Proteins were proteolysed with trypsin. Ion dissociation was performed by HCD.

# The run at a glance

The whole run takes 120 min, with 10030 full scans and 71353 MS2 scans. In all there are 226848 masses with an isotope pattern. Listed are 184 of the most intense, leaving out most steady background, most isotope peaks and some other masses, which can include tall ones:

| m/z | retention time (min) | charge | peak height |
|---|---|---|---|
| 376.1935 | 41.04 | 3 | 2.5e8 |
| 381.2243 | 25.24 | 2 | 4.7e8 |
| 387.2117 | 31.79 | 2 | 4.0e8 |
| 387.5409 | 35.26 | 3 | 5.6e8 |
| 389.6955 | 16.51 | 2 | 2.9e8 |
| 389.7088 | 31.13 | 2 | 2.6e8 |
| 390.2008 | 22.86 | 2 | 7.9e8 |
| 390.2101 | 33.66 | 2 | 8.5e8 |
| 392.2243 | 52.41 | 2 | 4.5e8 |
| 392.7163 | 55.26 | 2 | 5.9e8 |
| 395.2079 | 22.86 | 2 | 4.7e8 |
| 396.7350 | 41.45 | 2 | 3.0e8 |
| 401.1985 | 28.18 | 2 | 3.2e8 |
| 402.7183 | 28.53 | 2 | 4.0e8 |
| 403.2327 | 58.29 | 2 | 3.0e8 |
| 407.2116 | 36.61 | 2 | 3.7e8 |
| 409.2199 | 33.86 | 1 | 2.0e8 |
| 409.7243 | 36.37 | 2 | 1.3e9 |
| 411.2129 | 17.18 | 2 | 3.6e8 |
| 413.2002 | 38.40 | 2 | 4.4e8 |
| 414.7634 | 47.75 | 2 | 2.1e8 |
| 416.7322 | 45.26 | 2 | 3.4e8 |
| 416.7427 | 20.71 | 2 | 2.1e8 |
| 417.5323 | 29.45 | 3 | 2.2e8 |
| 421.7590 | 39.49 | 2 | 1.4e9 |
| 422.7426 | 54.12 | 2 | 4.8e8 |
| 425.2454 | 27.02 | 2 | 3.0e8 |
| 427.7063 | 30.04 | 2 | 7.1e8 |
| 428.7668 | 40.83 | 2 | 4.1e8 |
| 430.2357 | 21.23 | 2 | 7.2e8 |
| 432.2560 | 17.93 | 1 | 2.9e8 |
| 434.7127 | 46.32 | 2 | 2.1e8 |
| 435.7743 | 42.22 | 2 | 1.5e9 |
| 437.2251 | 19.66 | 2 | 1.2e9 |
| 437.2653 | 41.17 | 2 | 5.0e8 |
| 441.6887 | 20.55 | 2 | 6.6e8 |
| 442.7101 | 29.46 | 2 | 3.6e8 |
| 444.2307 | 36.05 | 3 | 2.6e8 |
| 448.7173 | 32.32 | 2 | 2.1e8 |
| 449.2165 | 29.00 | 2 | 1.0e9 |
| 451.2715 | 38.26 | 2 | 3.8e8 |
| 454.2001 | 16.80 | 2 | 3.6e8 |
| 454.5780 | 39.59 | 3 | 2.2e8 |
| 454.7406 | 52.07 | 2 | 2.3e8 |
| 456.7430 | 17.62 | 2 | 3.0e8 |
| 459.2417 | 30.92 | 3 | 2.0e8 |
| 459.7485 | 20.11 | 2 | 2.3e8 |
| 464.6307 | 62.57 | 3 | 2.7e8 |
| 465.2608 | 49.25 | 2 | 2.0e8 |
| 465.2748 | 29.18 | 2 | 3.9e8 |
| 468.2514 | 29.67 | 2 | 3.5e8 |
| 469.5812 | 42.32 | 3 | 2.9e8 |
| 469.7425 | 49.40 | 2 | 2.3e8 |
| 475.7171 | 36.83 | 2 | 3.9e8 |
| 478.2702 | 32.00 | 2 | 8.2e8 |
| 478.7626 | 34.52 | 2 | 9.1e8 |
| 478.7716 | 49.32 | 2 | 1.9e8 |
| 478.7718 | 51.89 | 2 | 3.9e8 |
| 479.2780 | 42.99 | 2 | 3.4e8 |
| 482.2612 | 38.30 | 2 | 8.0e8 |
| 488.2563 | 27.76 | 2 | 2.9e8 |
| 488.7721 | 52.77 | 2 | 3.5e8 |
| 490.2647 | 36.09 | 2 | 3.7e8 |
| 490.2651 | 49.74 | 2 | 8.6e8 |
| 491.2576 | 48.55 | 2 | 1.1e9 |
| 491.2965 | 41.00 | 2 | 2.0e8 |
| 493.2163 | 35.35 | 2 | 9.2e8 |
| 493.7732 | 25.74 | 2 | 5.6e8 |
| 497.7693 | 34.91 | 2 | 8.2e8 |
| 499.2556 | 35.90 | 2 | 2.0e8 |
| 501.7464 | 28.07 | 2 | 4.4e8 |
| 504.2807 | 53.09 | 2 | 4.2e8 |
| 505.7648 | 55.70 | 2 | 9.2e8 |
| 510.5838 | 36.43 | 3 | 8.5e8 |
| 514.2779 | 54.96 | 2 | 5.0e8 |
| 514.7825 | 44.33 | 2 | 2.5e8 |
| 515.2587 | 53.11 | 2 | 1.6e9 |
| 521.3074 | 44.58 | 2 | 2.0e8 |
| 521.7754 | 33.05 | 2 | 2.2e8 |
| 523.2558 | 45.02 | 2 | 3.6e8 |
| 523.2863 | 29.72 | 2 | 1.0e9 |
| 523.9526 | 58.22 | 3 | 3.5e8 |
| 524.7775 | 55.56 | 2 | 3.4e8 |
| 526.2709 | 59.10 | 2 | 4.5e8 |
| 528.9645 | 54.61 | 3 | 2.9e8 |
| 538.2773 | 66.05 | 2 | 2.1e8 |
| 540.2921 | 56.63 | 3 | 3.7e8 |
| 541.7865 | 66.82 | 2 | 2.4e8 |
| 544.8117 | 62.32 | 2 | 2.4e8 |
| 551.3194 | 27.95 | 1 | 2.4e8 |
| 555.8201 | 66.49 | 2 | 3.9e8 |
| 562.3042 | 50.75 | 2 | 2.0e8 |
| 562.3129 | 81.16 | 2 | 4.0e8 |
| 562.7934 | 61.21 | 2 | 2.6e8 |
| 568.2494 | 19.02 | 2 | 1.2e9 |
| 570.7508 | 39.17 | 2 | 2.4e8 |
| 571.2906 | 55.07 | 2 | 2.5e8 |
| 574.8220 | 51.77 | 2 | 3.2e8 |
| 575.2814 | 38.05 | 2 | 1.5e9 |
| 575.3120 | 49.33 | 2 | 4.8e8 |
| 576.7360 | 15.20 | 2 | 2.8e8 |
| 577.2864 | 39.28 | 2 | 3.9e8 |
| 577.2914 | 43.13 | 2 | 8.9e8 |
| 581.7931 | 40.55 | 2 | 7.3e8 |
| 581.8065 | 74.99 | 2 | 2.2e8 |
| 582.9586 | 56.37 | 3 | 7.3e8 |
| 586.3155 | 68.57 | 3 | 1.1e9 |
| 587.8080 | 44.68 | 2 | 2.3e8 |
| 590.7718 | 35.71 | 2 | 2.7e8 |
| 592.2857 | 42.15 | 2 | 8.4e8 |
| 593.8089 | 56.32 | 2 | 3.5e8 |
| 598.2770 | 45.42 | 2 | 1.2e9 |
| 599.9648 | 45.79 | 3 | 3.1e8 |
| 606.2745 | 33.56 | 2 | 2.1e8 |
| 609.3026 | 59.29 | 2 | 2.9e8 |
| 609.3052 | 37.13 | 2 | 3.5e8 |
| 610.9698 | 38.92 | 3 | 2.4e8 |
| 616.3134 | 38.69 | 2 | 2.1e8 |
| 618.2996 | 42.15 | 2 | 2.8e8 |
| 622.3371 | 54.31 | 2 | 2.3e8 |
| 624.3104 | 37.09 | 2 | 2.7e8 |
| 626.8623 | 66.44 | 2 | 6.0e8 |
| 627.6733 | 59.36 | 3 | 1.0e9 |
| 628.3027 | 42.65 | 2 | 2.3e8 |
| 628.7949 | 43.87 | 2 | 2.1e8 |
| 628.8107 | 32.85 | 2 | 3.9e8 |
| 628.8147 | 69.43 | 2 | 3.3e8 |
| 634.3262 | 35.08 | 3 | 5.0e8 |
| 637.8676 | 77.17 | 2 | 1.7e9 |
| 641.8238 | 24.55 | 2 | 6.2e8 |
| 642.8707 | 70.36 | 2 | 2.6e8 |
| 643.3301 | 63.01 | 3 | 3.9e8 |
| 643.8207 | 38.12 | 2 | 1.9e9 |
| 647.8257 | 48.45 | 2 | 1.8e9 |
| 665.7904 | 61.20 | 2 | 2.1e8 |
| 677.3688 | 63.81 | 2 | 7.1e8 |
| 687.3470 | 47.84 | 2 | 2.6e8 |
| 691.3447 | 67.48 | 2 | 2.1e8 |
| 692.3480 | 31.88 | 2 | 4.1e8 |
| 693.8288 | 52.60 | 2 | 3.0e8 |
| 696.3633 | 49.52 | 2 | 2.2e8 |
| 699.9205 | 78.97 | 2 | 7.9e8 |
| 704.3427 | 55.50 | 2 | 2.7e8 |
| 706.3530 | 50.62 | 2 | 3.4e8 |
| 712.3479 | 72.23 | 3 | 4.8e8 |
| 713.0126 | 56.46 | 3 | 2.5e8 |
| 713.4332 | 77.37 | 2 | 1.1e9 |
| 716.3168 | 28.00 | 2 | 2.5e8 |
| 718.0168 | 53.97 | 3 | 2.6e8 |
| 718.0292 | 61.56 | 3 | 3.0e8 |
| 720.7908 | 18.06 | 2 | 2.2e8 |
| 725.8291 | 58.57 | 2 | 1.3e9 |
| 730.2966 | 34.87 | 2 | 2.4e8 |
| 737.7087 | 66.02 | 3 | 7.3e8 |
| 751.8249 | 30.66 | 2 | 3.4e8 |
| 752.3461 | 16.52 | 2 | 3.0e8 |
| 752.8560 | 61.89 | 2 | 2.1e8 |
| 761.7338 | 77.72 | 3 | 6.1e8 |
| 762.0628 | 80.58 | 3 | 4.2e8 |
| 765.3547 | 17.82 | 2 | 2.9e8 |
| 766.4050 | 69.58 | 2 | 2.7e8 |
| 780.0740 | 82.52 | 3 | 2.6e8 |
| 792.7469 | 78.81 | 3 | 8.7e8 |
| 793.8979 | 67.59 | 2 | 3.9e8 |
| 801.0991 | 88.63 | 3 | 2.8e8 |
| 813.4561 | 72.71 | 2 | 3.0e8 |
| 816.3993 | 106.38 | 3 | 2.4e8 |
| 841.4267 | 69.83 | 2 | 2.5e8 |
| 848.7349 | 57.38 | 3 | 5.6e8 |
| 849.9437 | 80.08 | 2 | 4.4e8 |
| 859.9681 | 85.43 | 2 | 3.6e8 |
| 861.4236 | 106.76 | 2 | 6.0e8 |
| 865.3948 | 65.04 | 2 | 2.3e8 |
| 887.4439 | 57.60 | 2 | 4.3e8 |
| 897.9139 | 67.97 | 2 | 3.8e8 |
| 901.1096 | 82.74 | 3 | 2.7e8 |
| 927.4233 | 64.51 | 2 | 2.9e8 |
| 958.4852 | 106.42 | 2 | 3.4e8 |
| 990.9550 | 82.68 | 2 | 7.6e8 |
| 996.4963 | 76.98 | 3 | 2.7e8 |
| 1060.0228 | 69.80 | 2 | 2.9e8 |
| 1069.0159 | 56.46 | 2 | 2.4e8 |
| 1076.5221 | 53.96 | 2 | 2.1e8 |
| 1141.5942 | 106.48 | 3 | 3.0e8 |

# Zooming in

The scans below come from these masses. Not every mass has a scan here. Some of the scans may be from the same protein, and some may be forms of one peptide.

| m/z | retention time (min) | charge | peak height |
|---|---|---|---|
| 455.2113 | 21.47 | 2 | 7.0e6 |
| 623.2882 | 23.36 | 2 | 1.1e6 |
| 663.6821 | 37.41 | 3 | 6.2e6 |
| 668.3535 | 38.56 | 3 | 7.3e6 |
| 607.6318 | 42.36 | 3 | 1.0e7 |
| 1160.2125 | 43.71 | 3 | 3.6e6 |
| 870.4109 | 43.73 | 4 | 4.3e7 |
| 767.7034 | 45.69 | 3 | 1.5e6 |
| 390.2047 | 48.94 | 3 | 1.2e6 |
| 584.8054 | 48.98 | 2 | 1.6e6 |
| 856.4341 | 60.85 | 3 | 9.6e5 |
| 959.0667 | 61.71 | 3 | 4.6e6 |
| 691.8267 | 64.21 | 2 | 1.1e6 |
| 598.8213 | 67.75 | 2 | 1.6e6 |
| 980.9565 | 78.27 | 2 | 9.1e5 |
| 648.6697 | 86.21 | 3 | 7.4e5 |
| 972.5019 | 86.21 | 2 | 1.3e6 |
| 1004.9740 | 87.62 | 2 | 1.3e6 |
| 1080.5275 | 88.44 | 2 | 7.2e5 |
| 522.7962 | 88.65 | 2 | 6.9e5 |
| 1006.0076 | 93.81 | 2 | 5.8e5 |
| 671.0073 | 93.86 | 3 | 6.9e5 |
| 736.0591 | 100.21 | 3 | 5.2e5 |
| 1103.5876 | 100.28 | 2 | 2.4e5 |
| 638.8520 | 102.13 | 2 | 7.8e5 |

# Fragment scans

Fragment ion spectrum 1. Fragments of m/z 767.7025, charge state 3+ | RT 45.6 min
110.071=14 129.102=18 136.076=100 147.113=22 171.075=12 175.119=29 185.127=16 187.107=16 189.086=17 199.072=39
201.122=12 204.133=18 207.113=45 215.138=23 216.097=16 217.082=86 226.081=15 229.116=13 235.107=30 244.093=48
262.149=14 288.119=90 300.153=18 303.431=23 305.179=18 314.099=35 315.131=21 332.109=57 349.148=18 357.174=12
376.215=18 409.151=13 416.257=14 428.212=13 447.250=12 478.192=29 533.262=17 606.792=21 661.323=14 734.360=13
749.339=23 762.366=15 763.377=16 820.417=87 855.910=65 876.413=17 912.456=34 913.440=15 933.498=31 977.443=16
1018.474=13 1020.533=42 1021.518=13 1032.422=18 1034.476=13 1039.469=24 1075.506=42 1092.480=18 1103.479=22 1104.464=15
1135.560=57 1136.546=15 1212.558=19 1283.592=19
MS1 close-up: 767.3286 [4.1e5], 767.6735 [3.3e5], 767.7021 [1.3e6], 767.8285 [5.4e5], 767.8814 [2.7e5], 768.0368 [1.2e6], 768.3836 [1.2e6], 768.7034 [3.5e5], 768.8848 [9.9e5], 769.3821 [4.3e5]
Matches: {"YANEIGADAIAHGSTGAGNDQIR": "99%"}
Ions assigned: 110.07 imm(H) | 136.08 imm(Y) | 175.12 y1 | 207.11 a2 | 235.11 b2 | 244.09 internal GAD | 300.15 internal EIG | 349.15 b3 | 357.17 internal NEI | 416.26 y3 | 428.21 internal ANEI | 478.19 b4 | 606.79 y12^2+ | 734.36 y15^2+ | 855.91 y18^2+ | 912.46 y19^2+ | 913.44 y9-H2O | 1018.47 b10 | 1075.51 y11 | 1212.56 y12 | 1283.59 b13

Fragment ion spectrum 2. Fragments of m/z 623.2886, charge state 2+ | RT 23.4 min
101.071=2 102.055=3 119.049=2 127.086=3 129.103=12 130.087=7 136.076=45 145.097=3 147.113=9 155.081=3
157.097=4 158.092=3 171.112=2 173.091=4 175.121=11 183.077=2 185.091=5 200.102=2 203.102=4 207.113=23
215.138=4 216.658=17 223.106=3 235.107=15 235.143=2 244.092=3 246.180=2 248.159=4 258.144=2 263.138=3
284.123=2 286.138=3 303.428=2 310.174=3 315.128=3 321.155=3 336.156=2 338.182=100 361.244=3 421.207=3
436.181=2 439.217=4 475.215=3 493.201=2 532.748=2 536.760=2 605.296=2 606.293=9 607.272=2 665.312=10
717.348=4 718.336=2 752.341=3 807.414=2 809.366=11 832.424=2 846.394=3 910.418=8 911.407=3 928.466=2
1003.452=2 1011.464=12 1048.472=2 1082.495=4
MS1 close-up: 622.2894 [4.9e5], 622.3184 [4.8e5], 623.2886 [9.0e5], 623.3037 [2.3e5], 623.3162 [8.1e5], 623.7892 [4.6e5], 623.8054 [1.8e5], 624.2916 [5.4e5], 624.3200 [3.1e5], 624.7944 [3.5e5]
Matches: {"YATTGSPEYEK": "99%"}
Ions assigned: 102.06 imm(E) | 129.10 y1-H2O | 130.09 y1-NH3 | 136.08 imm(Y) | 147.11 y1 | 207.11 a2 | 235.11 b2 | 258.14 y2-H2O | 336.16 b3 | 421.21 y3-H2O | 439.22 y3 | 532.75 y10-H2O^2+ | 665.31 y5 | 752.34 y6 | 809.37 y7 | 910.42 y8 | 1011.46 y9 | 1082.50 y10

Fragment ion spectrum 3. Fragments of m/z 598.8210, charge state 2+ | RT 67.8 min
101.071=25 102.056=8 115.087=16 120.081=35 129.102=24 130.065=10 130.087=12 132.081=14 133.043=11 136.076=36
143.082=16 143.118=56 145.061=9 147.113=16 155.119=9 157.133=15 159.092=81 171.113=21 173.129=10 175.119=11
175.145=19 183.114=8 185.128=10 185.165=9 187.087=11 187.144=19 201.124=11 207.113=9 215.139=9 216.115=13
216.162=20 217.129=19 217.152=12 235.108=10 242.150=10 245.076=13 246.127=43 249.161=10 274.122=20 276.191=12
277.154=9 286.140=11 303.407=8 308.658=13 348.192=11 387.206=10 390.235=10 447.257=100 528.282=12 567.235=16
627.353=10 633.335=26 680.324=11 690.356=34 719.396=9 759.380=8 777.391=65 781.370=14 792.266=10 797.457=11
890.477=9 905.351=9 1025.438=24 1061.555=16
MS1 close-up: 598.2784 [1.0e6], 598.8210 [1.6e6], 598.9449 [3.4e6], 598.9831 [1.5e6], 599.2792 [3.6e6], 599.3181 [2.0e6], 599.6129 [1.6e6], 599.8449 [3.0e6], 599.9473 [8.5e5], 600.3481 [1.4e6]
Matches: {"AAQEGIVFSFK": "90%"}
Ions assigned: 101.07 imm(Q) | 102.06 imm(E) | 115.09 a2 | 120.08 imm(F) | 129.10 y1-H2O | 130.09 y1-NH3 | 143.08 b2 | 147.11 y1 | 277.15 y2-NH3 | 528.28 y4 | 627.35 y5 | 797.46 y7

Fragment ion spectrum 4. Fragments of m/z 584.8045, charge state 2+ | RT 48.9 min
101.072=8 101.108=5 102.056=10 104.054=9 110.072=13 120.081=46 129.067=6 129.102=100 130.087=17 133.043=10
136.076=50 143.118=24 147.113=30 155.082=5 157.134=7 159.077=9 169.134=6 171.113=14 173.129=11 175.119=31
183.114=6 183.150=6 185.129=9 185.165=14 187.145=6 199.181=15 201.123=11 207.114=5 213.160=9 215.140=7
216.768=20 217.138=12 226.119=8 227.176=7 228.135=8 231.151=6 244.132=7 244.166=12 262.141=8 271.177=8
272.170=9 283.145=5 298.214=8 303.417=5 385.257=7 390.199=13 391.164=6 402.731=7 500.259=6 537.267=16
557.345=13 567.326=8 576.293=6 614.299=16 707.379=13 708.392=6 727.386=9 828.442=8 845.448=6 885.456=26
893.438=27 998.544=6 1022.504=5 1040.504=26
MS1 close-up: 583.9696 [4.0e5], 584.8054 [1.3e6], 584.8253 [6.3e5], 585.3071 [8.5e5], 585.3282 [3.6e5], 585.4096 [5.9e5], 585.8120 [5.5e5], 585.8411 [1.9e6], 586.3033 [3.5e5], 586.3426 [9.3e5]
Matches: {"KFGEGIFGADK": "99%"}
Ions assigned: 101.11 a1 | 102.06 imm(E) | 120.08 imm(F) | 129.10 y1-H2O | 130.09 y1-NH3 | 147.11 y1 | 244.13 y2-H2O | 262.14 y2 | 390.20 y4 | 391.16 internal FGEG | 537.27 y5 | 576.29 p-NH3^2+ | 707.38 y7 | 893.44 y9 | 1022.50 b10 | 1040.50 y10

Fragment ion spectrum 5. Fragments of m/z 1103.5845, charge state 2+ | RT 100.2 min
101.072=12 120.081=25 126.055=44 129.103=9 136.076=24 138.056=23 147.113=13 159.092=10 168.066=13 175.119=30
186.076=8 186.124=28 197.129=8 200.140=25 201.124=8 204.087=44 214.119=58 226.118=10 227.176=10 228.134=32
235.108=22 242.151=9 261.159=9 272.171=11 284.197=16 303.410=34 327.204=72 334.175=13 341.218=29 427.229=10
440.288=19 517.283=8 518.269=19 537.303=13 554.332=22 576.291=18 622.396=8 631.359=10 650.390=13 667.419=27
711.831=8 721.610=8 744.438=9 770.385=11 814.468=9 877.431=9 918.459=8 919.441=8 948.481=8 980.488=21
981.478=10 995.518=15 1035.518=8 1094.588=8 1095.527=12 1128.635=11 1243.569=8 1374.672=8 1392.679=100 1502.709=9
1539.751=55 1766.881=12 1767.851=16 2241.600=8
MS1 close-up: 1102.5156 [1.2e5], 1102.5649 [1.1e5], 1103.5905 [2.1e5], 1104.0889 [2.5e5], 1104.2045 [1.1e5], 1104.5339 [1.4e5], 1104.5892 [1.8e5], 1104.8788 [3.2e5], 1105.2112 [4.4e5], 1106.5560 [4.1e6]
Matches: {"NVILNIFPSLDTSVC[Carbamidomethyl]ATSVR": "90%"}
Ions assigned: 120.08 imm(F) | 175.12 y1 | 186.12 a2 | 200.14 internal LN-CO | 201.12 internal SL | 214.12 b2 | 227.18 internal IL | 228.13 internal LN | 261.16 internal IF | 327.20 b3 | 341.22 internal ILN | 440.29 b4 | 537.30 b5-NH3 | 554.33 b5 | 650.39 b6-NH3 | 667.42 b6 | 770.39 y14^2+ | 980.49 y9 | 1094.59 p-H2O^2+ | 1374.67 y13-H2O | 1392.68 y13 | 1539.75 y14 | 1766.88 y16

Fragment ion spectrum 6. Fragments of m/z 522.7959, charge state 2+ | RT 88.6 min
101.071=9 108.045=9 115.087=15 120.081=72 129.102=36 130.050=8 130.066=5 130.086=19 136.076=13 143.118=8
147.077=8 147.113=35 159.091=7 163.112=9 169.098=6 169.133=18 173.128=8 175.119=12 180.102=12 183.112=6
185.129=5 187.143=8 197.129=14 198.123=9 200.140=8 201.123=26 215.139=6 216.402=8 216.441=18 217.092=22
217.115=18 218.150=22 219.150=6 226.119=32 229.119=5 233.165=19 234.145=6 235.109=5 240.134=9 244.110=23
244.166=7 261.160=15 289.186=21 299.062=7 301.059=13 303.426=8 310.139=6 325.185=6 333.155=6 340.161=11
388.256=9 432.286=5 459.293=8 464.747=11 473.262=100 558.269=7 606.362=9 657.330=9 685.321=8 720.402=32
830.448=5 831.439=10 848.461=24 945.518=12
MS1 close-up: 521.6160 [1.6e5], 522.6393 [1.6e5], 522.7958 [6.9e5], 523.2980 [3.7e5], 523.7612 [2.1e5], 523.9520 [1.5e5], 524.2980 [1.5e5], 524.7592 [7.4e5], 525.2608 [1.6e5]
Matches: {"VPQNFAVAAK": "99%"}
Ions assigned: 101.07 imm(Q) | 120.08 imm(F) | 129.10 y1-H2O | 130.09 y1-NH3 | 147.11 y1 | 169.13 a2 | 197.13 b2 | 198.12 internal PQ-CO | 200.14 y2-H2O | 201.12 y2-NH3 | 218.15 y2 | 226.12 internal PQ | 289.19 y3 | 325.19 b3 | 333.16 internal NFA | 340.16 internal PQN | 388.26 y4 | 459.29 y5 | 464.75 y9-NH3^2+ | 473.26 y9^2+ | 558.27 internal PQNFA | 606.36 y6 | 657.33 b6 | 720.40 y7 | 831.44 y8-NH3 | 848.46 y8 | 945.52 y9

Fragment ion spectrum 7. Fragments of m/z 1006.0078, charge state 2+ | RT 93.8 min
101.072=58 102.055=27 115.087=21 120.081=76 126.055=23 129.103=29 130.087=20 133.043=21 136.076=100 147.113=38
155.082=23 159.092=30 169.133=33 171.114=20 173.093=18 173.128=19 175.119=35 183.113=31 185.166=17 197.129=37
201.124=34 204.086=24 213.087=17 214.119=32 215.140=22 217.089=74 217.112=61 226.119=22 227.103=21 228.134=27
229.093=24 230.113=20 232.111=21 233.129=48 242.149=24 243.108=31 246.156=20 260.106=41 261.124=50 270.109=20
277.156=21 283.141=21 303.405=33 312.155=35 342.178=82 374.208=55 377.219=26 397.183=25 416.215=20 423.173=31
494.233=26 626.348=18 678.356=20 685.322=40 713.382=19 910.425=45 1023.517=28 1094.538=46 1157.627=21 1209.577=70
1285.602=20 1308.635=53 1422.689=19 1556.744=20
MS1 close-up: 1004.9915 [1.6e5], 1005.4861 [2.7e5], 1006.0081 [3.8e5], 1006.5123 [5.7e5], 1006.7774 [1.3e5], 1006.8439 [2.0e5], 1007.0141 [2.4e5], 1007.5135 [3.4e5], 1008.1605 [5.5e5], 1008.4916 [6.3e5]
Matches: {"VTEPYLVDALSFTEAEAR": "90%"}
Ions assigned: 102.06 imm(E) | 120.08 imm(F) | 136.08 imm(Y) | 173.13 a2 | 175.12 y1 | 183.11 b2-H2O | 201.12 b2 | 246.16 y2 | 312.16 b3-H2O | 374.21 internal PYL | 910.43 y8 | 1023.52 y9 | 1094.54 y10 | 1209.58 y11 | 1308.64 y12

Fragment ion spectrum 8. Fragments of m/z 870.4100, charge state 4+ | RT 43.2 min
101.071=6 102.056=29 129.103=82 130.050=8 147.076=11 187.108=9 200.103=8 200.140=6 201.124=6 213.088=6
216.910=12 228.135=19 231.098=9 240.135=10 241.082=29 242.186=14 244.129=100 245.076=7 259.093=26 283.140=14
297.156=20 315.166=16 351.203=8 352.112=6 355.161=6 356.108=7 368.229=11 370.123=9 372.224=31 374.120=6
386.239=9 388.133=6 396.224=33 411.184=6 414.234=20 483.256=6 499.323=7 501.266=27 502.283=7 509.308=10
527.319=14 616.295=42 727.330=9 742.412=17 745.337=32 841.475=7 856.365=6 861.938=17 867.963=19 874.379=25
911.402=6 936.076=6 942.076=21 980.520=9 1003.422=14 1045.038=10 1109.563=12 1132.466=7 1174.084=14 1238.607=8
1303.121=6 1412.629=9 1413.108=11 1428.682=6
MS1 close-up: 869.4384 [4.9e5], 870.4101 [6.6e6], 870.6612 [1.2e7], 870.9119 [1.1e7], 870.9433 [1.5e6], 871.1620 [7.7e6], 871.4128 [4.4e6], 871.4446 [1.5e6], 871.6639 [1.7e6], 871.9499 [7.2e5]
Matches: {"GGLSVIKPPTDEQQQRPQEEEEEEEDEKPQ": "99%"}
Ions assigned: 101.07 imm(Q) | 102.06 imm(E) | 130.05 y1-NH3 | 147.08 y1 | 187.11 internal SV | 200.14 a3 | 201.12 internal LS | 228.14 b3 | 231.10 internal EE-CO | 241.08 internal EE-H2O | 242.19 internal IK | 244.13 y2 | 245.08 internal DE | 259.09 internal EE | 297.16 b4-H2O | 315.17 b4 | 355.16 internal PQE | 356.11 internal EED-H2O | 370.12 internal EEE-H2O | 372.22 y3 | 374.12 internal EED | 386.24 a5 | 388.13 internal EEE | 396.22 b5-H2O | 414.23 b5 | 483.26 y4-H2O | 499.32 a6 | 501.27 y4 | 509.31 b6-H2O | 527.32 b6 | 616.30 y5 | 727.33 y6-H2O | 745.34 y6 | 856.37 y7-H2O | 867.96 b16^2+ | 874.38 y7 | 942.08 y23^3+ | 980.52 b18^2+ | 1003.42 y8 | 1045.04 b19^2+ | 1109.56 b20^2+ | 1132.47 y9 | 1174.08 b21^2+ | 1238.61 b22^2+ | 1303.12 b23^2+

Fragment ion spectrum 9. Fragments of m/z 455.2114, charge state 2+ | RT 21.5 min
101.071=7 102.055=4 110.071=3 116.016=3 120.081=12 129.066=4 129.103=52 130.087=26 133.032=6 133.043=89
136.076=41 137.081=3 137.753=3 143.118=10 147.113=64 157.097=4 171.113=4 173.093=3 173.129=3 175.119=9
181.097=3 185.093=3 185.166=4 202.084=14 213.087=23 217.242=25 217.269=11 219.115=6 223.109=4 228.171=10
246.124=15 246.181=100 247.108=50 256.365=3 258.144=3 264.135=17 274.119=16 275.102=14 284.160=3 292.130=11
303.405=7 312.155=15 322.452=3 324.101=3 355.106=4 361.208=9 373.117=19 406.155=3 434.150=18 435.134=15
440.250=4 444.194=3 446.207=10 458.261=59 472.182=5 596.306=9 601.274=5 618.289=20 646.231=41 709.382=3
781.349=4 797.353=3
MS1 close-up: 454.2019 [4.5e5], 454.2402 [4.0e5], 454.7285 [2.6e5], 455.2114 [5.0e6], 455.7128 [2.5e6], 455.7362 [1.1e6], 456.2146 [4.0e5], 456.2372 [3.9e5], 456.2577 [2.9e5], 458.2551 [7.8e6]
Matches: {"QYC[Carbamidomethyl]PN[Deamidated]VK": "99%"}
Ions assigned: 101.07 a1 | 129.10 y1-H2O | 130.09 y1-NH3 | 133.04 imm(C(cam)) | 136.08 imm(Y) | 137.08 imm(Y) isotope | 147.11 y1 | 185.09 internal PN[Deamidated]-CO | 213.09 internal PN[Deamidated] | 228.17 y2-H2O | 246.18 y2 | 264.14 a2 | 274.12 b2-H2O | 275.10 b2-NH3 | 292.13 b2 | 312.16 internal PN[Deamidated]V | 324.10 internal YC[Carbamidomethyl] | 361.21 y3 | 373.12 internal C[Carbamidomethyl]PN[Deamidated] | 434.15 b3-H2O | 435.13 b3-NH3 | 440.25 y4-H2O | 446.21 p-H2O^2+ | 458.26 y4 | 618.29 y5 | 646.23 b5-H2O | 781.35 y6

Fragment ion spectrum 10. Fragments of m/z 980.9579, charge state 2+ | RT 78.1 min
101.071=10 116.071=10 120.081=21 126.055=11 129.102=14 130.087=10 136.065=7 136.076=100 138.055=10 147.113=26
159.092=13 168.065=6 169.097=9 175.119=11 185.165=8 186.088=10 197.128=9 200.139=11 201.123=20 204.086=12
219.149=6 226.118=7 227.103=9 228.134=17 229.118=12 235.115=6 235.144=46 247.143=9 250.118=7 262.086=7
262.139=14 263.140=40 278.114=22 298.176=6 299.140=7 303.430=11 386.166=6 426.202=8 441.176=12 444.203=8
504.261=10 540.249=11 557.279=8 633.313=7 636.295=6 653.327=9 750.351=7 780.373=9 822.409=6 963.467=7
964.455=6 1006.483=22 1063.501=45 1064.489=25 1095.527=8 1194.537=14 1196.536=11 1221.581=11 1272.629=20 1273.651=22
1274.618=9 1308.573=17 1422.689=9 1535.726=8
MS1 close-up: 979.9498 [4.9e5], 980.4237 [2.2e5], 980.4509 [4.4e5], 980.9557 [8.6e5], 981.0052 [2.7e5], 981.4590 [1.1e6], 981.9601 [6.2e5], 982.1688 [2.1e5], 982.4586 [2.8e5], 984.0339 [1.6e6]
Matches: {"VYYNLNMGPEFEEIDK": "99%"}
Ions assigned: 120.08 imm(F) | 129.10 y1-H2O | 130.09 y1-NH3 | 136.08 imm(Y) | 147.11 y1 | 200.14 internal NL-CO | 201.12 internal ID-CO | 227.10 internal PE | 228.13 internal NL | 229.12 internal ID | 235.14 a2 | 250.12 internal YN-CO | 262.14 y2 | 263.14 b2 | 278.11 internal YN | 426.20 b3 | 441.18 internal YYN | 504.26 y4 | 540.25 b4 | 633.31 y5 | 636.30 b5-NH3 | 653.33 b5 | 750.35 b6-NH3 | 780.37 y6 | 1006.48 y8 | 1063.50 y9 | 1194.54 y10 | 1308.57 y11 | 1535.73 y13

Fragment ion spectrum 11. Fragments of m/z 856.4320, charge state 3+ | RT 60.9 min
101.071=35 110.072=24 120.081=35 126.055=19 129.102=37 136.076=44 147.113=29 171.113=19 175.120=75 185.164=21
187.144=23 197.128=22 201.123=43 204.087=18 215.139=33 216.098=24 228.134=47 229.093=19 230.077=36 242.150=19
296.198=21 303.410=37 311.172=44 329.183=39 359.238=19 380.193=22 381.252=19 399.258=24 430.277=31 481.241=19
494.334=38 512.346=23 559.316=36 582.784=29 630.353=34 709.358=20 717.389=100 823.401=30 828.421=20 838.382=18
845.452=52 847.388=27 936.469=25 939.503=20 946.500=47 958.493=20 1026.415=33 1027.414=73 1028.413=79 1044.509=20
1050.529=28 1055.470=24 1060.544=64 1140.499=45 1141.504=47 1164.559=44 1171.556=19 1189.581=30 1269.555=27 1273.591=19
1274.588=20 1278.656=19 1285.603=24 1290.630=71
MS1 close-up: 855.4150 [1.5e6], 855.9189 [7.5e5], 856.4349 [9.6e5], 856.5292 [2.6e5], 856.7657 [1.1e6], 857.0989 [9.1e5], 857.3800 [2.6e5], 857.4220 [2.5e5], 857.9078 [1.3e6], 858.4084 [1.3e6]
Matches: {"QSLQAM[Oxidation]C[Carbamidomethyl]SSLGKEKQIMAAELAR via the M+1 peak": "55%", "QSLQAMC[Carbamidomethyl]SSLGKEKQIM[Oxidation]AAELAR via the M+1 peak": "5%"}
Too few site-determining ions to place the modification firmly.
Ions assigned, taking the likeliest candidate: 101.07 a1 | 175.12 y1 | 216.10 b2 | 311.17 b3-H2O | 329.18 b3 | 359.24 y3 | 559.32 y5 | 630.35 y6 | 838.38 b15-NH3^2+ | 946.50 y17^2+

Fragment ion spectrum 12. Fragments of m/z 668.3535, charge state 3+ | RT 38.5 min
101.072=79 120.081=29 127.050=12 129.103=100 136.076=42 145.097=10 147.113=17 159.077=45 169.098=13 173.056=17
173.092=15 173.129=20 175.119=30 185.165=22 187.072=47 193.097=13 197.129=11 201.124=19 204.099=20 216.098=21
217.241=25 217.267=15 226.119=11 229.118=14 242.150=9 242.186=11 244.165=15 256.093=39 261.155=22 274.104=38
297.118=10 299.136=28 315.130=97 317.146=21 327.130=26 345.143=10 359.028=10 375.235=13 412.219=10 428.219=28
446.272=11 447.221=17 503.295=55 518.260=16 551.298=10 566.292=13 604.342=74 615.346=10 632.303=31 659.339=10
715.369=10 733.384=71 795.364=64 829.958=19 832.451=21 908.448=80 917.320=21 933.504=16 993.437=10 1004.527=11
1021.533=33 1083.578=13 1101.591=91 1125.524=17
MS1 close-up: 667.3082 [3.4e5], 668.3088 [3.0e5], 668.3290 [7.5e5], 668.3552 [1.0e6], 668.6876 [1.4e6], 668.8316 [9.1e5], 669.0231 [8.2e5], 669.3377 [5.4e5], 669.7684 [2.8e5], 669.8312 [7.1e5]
Matches: no reliable match

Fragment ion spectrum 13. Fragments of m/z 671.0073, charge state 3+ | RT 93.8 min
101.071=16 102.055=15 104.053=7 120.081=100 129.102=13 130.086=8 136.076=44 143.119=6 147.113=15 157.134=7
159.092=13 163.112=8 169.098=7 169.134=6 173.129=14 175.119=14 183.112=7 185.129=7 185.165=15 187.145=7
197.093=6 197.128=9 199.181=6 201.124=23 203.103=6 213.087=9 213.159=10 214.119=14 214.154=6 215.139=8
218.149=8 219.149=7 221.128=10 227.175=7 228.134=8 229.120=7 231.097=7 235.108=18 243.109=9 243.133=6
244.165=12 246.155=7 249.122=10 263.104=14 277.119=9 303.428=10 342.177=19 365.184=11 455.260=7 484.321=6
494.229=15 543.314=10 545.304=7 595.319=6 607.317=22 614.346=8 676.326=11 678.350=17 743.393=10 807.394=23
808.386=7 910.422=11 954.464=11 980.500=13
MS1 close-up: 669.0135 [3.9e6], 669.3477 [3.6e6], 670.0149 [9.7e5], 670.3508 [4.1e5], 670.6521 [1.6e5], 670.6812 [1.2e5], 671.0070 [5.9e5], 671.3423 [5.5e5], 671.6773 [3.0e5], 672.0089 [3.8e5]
Same neutral mass as scan 7, at another charge and at about the same time. Recurring here: scan 7's b2, y1, y2 and y8.
Matches: {"VTEPYLVDALSFTEAEAR": "90%"}
Ions assigned: 102.06 imm(E) | 120.08 imm(F) | 136.08 imm(Y) | 173.13 a2 | 175.12 y1 | 183.11 b2-H2O | 201.12 b2 | 246.16 y2 | 676.33 y6 | 910.42 y8

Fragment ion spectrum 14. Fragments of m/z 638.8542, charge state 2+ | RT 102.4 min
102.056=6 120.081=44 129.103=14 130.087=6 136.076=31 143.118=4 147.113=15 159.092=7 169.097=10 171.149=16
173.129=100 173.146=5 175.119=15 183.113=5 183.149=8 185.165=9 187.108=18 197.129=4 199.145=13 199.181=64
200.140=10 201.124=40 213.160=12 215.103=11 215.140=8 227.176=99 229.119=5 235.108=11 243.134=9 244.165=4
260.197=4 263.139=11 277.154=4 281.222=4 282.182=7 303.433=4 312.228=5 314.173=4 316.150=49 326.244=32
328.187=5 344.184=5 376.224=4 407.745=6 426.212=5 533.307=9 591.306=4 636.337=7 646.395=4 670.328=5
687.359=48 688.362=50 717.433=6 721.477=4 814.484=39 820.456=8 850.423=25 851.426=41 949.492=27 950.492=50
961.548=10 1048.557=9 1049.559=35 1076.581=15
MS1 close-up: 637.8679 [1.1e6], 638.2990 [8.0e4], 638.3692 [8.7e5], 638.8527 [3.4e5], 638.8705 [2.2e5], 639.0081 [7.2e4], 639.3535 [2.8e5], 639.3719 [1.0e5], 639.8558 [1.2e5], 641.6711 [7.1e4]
Matches: {"SLDFPALSWLK": "99%"}
Ions assigned: 120.08 imm(F) | 129.10 y1-H2O | 130.09 y1-NH3 | 147.11 y1 | 159.09 imm(W) | 173.13 a2 | 183.11 b2-H2O | 201.12 b2 | 260.20 y2 | 282.18 internal PAL | 316.15 b3 | 407.75 y7^2+ | 533.31 y4 | 646.40 y5 | 717.43 y6 | 814.48 y7 | 961.55 y8 | 1076.58 y9

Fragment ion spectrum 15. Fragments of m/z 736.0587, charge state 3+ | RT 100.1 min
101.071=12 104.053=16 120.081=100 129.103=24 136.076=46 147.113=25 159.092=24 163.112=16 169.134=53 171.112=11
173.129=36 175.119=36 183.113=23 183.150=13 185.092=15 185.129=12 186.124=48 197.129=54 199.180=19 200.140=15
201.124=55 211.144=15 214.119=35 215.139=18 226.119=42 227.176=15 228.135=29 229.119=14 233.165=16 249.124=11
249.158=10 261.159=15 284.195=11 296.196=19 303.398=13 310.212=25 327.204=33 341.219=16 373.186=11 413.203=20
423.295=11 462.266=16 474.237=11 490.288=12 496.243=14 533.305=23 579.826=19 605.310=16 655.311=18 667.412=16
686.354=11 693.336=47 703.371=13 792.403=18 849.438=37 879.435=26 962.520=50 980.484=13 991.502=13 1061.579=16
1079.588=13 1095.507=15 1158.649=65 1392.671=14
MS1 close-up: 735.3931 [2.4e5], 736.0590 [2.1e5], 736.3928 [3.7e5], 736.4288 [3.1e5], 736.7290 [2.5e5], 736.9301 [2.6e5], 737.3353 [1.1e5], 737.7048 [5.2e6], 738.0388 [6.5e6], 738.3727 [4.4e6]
The same neutral mass as scan 5, in a different charge state and at about the same time. Shared peaks include that scan's b2, b3, b6, y1, y9 and y13.
Matches: {"NVILNIFPSLDTSVC[Carbamidomethyl]ATSVR": "99%"}
Ions assigned: 120.08 imm(F) | 175.12 y1 | 186.12 a2 | 214.12 b2 | 327.20 b3 | 341.22 internal ILN | 413.20 internal PSLD | 462.27 y4 | 533.31 y5 | 667.41 b6 | 693.34 y6 | 792.40 y7 | 879.44 y8 | 980.48 y9 | 1095.51 y10 | 1392.67 y13

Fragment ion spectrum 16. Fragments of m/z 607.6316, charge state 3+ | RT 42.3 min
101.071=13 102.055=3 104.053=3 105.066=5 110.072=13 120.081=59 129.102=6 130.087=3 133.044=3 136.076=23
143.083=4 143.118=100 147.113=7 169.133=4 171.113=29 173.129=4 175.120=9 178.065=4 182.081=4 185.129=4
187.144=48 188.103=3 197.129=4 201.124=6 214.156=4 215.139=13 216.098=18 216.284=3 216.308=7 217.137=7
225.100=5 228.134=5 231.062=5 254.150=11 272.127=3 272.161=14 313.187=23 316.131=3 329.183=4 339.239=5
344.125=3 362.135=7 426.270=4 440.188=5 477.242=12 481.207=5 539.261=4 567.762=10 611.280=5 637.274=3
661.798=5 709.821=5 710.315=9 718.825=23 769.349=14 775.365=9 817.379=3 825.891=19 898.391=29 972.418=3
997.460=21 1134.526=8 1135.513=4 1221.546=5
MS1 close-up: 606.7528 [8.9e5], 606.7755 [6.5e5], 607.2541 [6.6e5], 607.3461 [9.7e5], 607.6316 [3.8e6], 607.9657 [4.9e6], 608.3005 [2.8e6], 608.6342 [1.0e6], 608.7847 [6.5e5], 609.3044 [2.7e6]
Matches: not identified

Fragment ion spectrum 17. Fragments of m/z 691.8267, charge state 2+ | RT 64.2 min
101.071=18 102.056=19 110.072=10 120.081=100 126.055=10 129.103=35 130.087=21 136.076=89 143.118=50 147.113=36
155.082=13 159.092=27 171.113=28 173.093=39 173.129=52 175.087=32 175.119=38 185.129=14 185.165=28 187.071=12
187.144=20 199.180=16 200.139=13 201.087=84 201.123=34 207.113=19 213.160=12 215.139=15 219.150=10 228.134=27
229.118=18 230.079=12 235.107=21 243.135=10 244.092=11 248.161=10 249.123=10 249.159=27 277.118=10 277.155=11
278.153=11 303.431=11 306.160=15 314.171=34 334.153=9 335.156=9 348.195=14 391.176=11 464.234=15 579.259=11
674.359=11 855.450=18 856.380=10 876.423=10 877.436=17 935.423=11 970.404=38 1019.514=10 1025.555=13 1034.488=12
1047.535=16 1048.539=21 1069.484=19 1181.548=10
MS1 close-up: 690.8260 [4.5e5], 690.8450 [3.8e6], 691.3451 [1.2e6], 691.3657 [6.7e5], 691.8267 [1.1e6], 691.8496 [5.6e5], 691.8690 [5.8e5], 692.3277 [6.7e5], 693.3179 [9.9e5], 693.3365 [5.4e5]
Matches: {"AELVNNYDWMK": "99%"}
Ions assigned: 102.06 imm(E) | 129.10 y1-H2O | 130.09 y1-NH3 | 136.08 imm(Y) | 147.11 y1 | 159.09 imm(W) | 173.09 a2 | 201.09 b2 | 278.15 y2 | 314.17 b3 | 464.23 y3 | 579.26 y4 | 970.40 y7 | 1069.48 y8

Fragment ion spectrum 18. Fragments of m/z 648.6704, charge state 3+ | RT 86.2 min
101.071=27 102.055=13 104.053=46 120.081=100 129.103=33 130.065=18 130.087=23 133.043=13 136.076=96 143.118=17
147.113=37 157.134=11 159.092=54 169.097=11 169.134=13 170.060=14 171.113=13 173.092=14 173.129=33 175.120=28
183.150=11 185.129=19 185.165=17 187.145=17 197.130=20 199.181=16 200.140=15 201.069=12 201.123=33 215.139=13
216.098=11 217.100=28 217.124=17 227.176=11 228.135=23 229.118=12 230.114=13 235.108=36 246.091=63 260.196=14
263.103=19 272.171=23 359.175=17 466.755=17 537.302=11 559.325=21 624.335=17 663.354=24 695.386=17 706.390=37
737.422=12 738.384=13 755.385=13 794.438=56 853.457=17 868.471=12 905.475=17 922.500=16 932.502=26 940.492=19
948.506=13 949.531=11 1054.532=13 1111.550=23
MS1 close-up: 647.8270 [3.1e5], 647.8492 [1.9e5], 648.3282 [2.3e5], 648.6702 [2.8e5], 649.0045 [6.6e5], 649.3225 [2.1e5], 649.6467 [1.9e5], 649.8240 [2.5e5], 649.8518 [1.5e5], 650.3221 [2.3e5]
Matches: {"MNIYTVGAATQGLSNYLK": "99%"}
Ions assigned: 101.07 imm(Q) | 104.05 imm(M) | 129.10 y1-H2O | 130.09 y1-NH3 | 136.08 imm(Y) | 147.11 y1 | 228.14 internal VGA | 246.09 b2 | 260.20 y2 | 359.18 b3 | 537.30 y4 | 624.34 y5 | 737.42 y6 | 794.44 y7 | 905.48 y8-NH3 | 922.50 y8

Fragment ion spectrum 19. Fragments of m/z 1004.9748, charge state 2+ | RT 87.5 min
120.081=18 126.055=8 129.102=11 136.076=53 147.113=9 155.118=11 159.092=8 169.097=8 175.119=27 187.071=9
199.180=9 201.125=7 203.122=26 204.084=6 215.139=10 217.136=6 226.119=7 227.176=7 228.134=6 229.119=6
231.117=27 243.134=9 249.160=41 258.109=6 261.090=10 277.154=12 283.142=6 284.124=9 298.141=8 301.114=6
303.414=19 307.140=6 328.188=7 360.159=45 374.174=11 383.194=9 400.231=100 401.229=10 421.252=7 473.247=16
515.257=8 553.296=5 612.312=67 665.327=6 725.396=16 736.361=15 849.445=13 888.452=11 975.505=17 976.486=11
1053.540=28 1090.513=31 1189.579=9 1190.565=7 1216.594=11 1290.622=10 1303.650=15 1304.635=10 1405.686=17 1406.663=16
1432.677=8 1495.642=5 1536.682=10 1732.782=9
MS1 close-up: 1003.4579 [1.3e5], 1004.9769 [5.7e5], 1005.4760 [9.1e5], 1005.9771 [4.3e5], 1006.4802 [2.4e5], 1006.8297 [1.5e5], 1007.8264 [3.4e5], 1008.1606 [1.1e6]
Matches: {"YIGGGEESYGFLAEDFVR": "99%"}
Ions assigned: 120.08 imm(F) | 136.08 imm(Y) | 175.12 y1 | 228.13 internal IGG | 249.16 a2 | 277.15 b2 | 301.11 internal GGGE | 421.25 y3 | 665.33 y5 | 736.36 y6 | 849.45 y7 | 1053.54 y9 | 1216.59 y10 | 1303.65 y11 | 1432.68 y12 | 1732.78 y16

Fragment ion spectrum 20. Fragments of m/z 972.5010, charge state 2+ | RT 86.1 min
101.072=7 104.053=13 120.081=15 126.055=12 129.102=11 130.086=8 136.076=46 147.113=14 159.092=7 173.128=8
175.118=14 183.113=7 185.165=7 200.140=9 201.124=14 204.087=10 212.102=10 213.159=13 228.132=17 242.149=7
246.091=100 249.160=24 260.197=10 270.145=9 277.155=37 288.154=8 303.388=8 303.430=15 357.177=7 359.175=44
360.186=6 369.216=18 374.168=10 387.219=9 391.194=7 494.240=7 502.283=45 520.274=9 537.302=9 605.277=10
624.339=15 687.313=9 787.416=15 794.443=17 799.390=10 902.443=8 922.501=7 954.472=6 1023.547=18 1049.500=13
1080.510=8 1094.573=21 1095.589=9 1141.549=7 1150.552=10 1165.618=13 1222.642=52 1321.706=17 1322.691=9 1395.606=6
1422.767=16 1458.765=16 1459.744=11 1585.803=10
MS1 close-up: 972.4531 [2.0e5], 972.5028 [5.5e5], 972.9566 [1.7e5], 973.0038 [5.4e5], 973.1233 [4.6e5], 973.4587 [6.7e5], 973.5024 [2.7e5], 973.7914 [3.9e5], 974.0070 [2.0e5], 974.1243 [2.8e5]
The same neutral mass as scan 18, in a different charge state and at about the same time. The peaks in common include that scan's b2, b3, y1, y2, y4, y5, y7 and y8.
Matches: {"MNIYTVGAATQGLSNYLK": "99%"}
Ions assigned: 101.07 imm(Q) | 104.05 imm(M) | 129.10 y1-H2O | 130.09 y1-NH3 | 136.08 imm(Y) | 147.11 y1 | 173.13 internal TV-CO | 183.11 internal TV-H2O | 200.14 internal NI-CO | 201.12 internal TV | 228.13 internal NI | 246.09 b2 | 249.16 internal IY-CO | 260.20 y2 | 277.16 internal IY | 359.18 b3 | 391.19 internal NIY | 520.27 y4-NH3 | 537.30 y4 | 605.28 b5-H2O | 624.34 y5 | 794.44 y7 | 922.50 y8 | 1023.55 y9 | 1094.57 y10 | 1150.55 b11 | 1165.62 y11 | 1222.64 y12 | 1321.71 y13 | 1422.77 y14 | 1585.80 y15

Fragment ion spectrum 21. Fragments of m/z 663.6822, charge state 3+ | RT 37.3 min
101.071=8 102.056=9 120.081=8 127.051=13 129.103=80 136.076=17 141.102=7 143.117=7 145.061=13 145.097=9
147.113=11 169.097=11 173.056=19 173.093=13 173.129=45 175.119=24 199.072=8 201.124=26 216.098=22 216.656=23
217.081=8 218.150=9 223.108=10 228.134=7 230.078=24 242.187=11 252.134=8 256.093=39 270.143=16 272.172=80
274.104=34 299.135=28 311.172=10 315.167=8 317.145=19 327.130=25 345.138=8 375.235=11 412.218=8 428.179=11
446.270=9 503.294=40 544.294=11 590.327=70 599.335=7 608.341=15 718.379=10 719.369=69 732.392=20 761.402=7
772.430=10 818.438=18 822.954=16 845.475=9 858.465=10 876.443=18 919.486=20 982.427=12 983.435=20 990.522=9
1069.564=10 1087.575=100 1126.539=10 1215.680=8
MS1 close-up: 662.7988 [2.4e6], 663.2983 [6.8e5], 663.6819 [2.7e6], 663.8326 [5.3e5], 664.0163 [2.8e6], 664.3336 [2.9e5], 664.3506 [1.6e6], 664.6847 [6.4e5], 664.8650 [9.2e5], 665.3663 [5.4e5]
Matches: {"GDTATNTLKPATVESGATVR": "99%"}
Ions assigned: 102.06 imm(E) | 141.10 internal PA-CO | 145.06 a2 | 145.10 internal TA-CO | 169.10 internal PA | 173.06 b2 | 173.09 internal TA | 173.13 internal TV-CO | 175.12 y1 | 199.07 internal DT-H2O | 201.12 internal TV | 216.10 internal TN | 217.08 internal DT | 242.19 internal LK | 252.13 internal PAT-H2O | 256.09 b3-H2O | 270.14 internal PAT | 274.10 b3 | 317.15 a4 | 327.13 b4-H2O | 345.14 b4 | 375.24 y3 | 428.18 b5-H2O | 446.27 y4 | 503.29 y5 | 544.29 y11^2+ | 590.33 y6 | 599.34 y12-H2O^2+ | 608.34 y12^2+ | 719.37 y7 | 772.43 y15^2+ | 818.44 y8 | 822.95 y16^2+ | 858.47 y17^2+ | 919.49 y9 | 990.52 y10 | 1069.56 y11-H2O | 1087.58 y11 | 1215.68 y12

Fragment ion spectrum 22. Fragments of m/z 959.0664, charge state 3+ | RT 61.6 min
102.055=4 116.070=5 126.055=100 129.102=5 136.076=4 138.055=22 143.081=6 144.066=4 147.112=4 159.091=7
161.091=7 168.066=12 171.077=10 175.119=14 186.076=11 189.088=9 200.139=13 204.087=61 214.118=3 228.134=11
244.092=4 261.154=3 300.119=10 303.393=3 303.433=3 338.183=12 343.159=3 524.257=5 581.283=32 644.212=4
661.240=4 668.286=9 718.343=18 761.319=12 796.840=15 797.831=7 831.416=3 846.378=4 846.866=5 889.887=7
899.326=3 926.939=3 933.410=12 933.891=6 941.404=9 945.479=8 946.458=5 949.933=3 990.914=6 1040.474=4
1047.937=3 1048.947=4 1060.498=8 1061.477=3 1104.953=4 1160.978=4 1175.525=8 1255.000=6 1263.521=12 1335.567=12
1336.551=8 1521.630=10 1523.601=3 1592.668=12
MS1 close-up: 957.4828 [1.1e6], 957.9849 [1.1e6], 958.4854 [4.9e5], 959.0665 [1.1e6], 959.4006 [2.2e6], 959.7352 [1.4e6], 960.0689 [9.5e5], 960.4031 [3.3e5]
Matches: {"EGAGM[Oxidation]EENNIINDDNK plus an N-glycan near 1095 Da; its composition is open, taking the precursor as the M+1 isotope peak": "90%"}
Ions assigned: 102.06 a1 | 129.10 y1-H2O | 138.06 ox HexNAc fragment | 144.07 ox HexNAc fragment | 147.11 y1 | 168.07 ox HexNAc-2H2O | 186.08 ox HexNAc-H2O | 204.09 ox HexNAc | 261.15 y2 | 343.16 internal IND | 718.34 y6 | 761.32 y13^2+ | 796.84 y14^2+ | 831.42 y7 | 889.89 Y0^2+ | 945.48 y8 | 1255.00 Y4^2+ | 1521.63 y13 | 1592.67 y14

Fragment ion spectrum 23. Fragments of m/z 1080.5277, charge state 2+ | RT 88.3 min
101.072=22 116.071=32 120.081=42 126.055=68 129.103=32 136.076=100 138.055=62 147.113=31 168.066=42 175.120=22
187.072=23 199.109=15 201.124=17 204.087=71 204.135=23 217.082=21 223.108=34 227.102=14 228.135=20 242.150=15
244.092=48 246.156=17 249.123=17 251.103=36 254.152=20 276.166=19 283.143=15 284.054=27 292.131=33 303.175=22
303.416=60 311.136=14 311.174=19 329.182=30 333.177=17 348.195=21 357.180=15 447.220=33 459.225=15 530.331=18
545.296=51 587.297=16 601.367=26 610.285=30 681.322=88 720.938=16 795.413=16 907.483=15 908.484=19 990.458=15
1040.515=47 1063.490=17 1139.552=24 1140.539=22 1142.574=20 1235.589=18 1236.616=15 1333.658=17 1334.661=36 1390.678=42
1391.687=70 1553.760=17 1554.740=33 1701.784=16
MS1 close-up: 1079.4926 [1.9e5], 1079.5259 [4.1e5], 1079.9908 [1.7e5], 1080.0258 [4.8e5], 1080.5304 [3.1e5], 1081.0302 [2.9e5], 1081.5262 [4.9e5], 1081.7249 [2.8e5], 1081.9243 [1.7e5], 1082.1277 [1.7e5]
Matches: {"GEGLTFYGPEEALIAYNEGK via the M+2 peak": "99%"}
Ions assigned: 120.08 imm(F) | 129.10 y1-H2O | 136.08 imm(Y) | 147.11 y1 | 187.07 b2 | 204.14 y2 | 244.09 b3 | 329.18 a4 | 333.18 y3 | 348.20 internal IAY | 357.18 b4 | 447.22 y4 | 610.29 y5 | 681.32 y6 | 907.48 y8 | 908.48 y8 isotope | 1236.62 y11 | 1333.66 y12 | 1334.66 y12 isotope | 1390.68 y13 | 1391.69 y13 isotope | 1553.76 y14

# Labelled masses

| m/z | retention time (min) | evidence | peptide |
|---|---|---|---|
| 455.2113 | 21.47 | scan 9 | QYC[Carbamidomethyl]PN[Deamidated]VK |
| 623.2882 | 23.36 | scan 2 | YATTGSPEYEK |
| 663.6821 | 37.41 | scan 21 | GDTATNTLKPATVESGATVR |
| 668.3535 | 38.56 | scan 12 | no label |
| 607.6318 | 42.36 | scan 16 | no label |
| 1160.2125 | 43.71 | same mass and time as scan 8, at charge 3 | GGLSVIKPPTDEQQQRPQEEEEEEEDEKPQ |
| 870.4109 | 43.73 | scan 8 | GGLSVIKPPTDEQQQRPQEEEEEEEDEKPQ |
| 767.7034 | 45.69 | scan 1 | YANEIGADAIAHGSTGAGNDQIR |
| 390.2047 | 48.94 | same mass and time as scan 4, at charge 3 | KFGEGIFGADK |
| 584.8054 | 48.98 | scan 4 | KFGEGIFGADK |
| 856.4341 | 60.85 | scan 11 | QSLQAM[Oxidation]C[Carbamidomethyl]SSLGKEKQIMAAELAR via the M+1 peak (uncertain) |
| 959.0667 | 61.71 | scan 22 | EGAGM[Oxidation]EENNIINDDNK plus an N-glycan near 1095 Da; its composition is open, taking the precursor as the M+1 isotope peak |
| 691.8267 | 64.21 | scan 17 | AELVNNYDWMK |
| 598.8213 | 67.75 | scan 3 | AAQEGIVFSFK |
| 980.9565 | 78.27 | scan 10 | VYYNLNMGPEFEEIDK |
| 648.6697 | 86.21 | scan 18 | MNIYTVGAATQGLSNYLK |
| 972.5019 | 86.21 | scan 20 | MNIYTVGAATQGLSNYLK |
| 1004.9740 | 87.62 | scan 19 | YIGGGEESYGFLAEDFVR |
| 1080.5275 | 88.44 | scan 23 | GEGLTFYGPEEALIAYNEGK via the M+2 peak |
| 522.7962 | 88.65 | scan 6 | VPQNFAVAAK |
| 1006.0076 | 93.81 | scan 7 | VTEPYLVDALSFTEAEAR |
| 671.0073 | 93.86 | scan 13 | VTEPYLVDALSFTEAEAR |
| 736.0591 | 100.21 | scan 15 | NVILNIFPSLDTSVC[Carbamidomethyl]ATSVR |
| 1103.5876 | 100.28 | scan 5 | NVILNIFPSLDTSVC[Carbamidomethyl]ATSVR |
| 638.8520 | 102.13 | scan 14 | SLDFPALSWLK |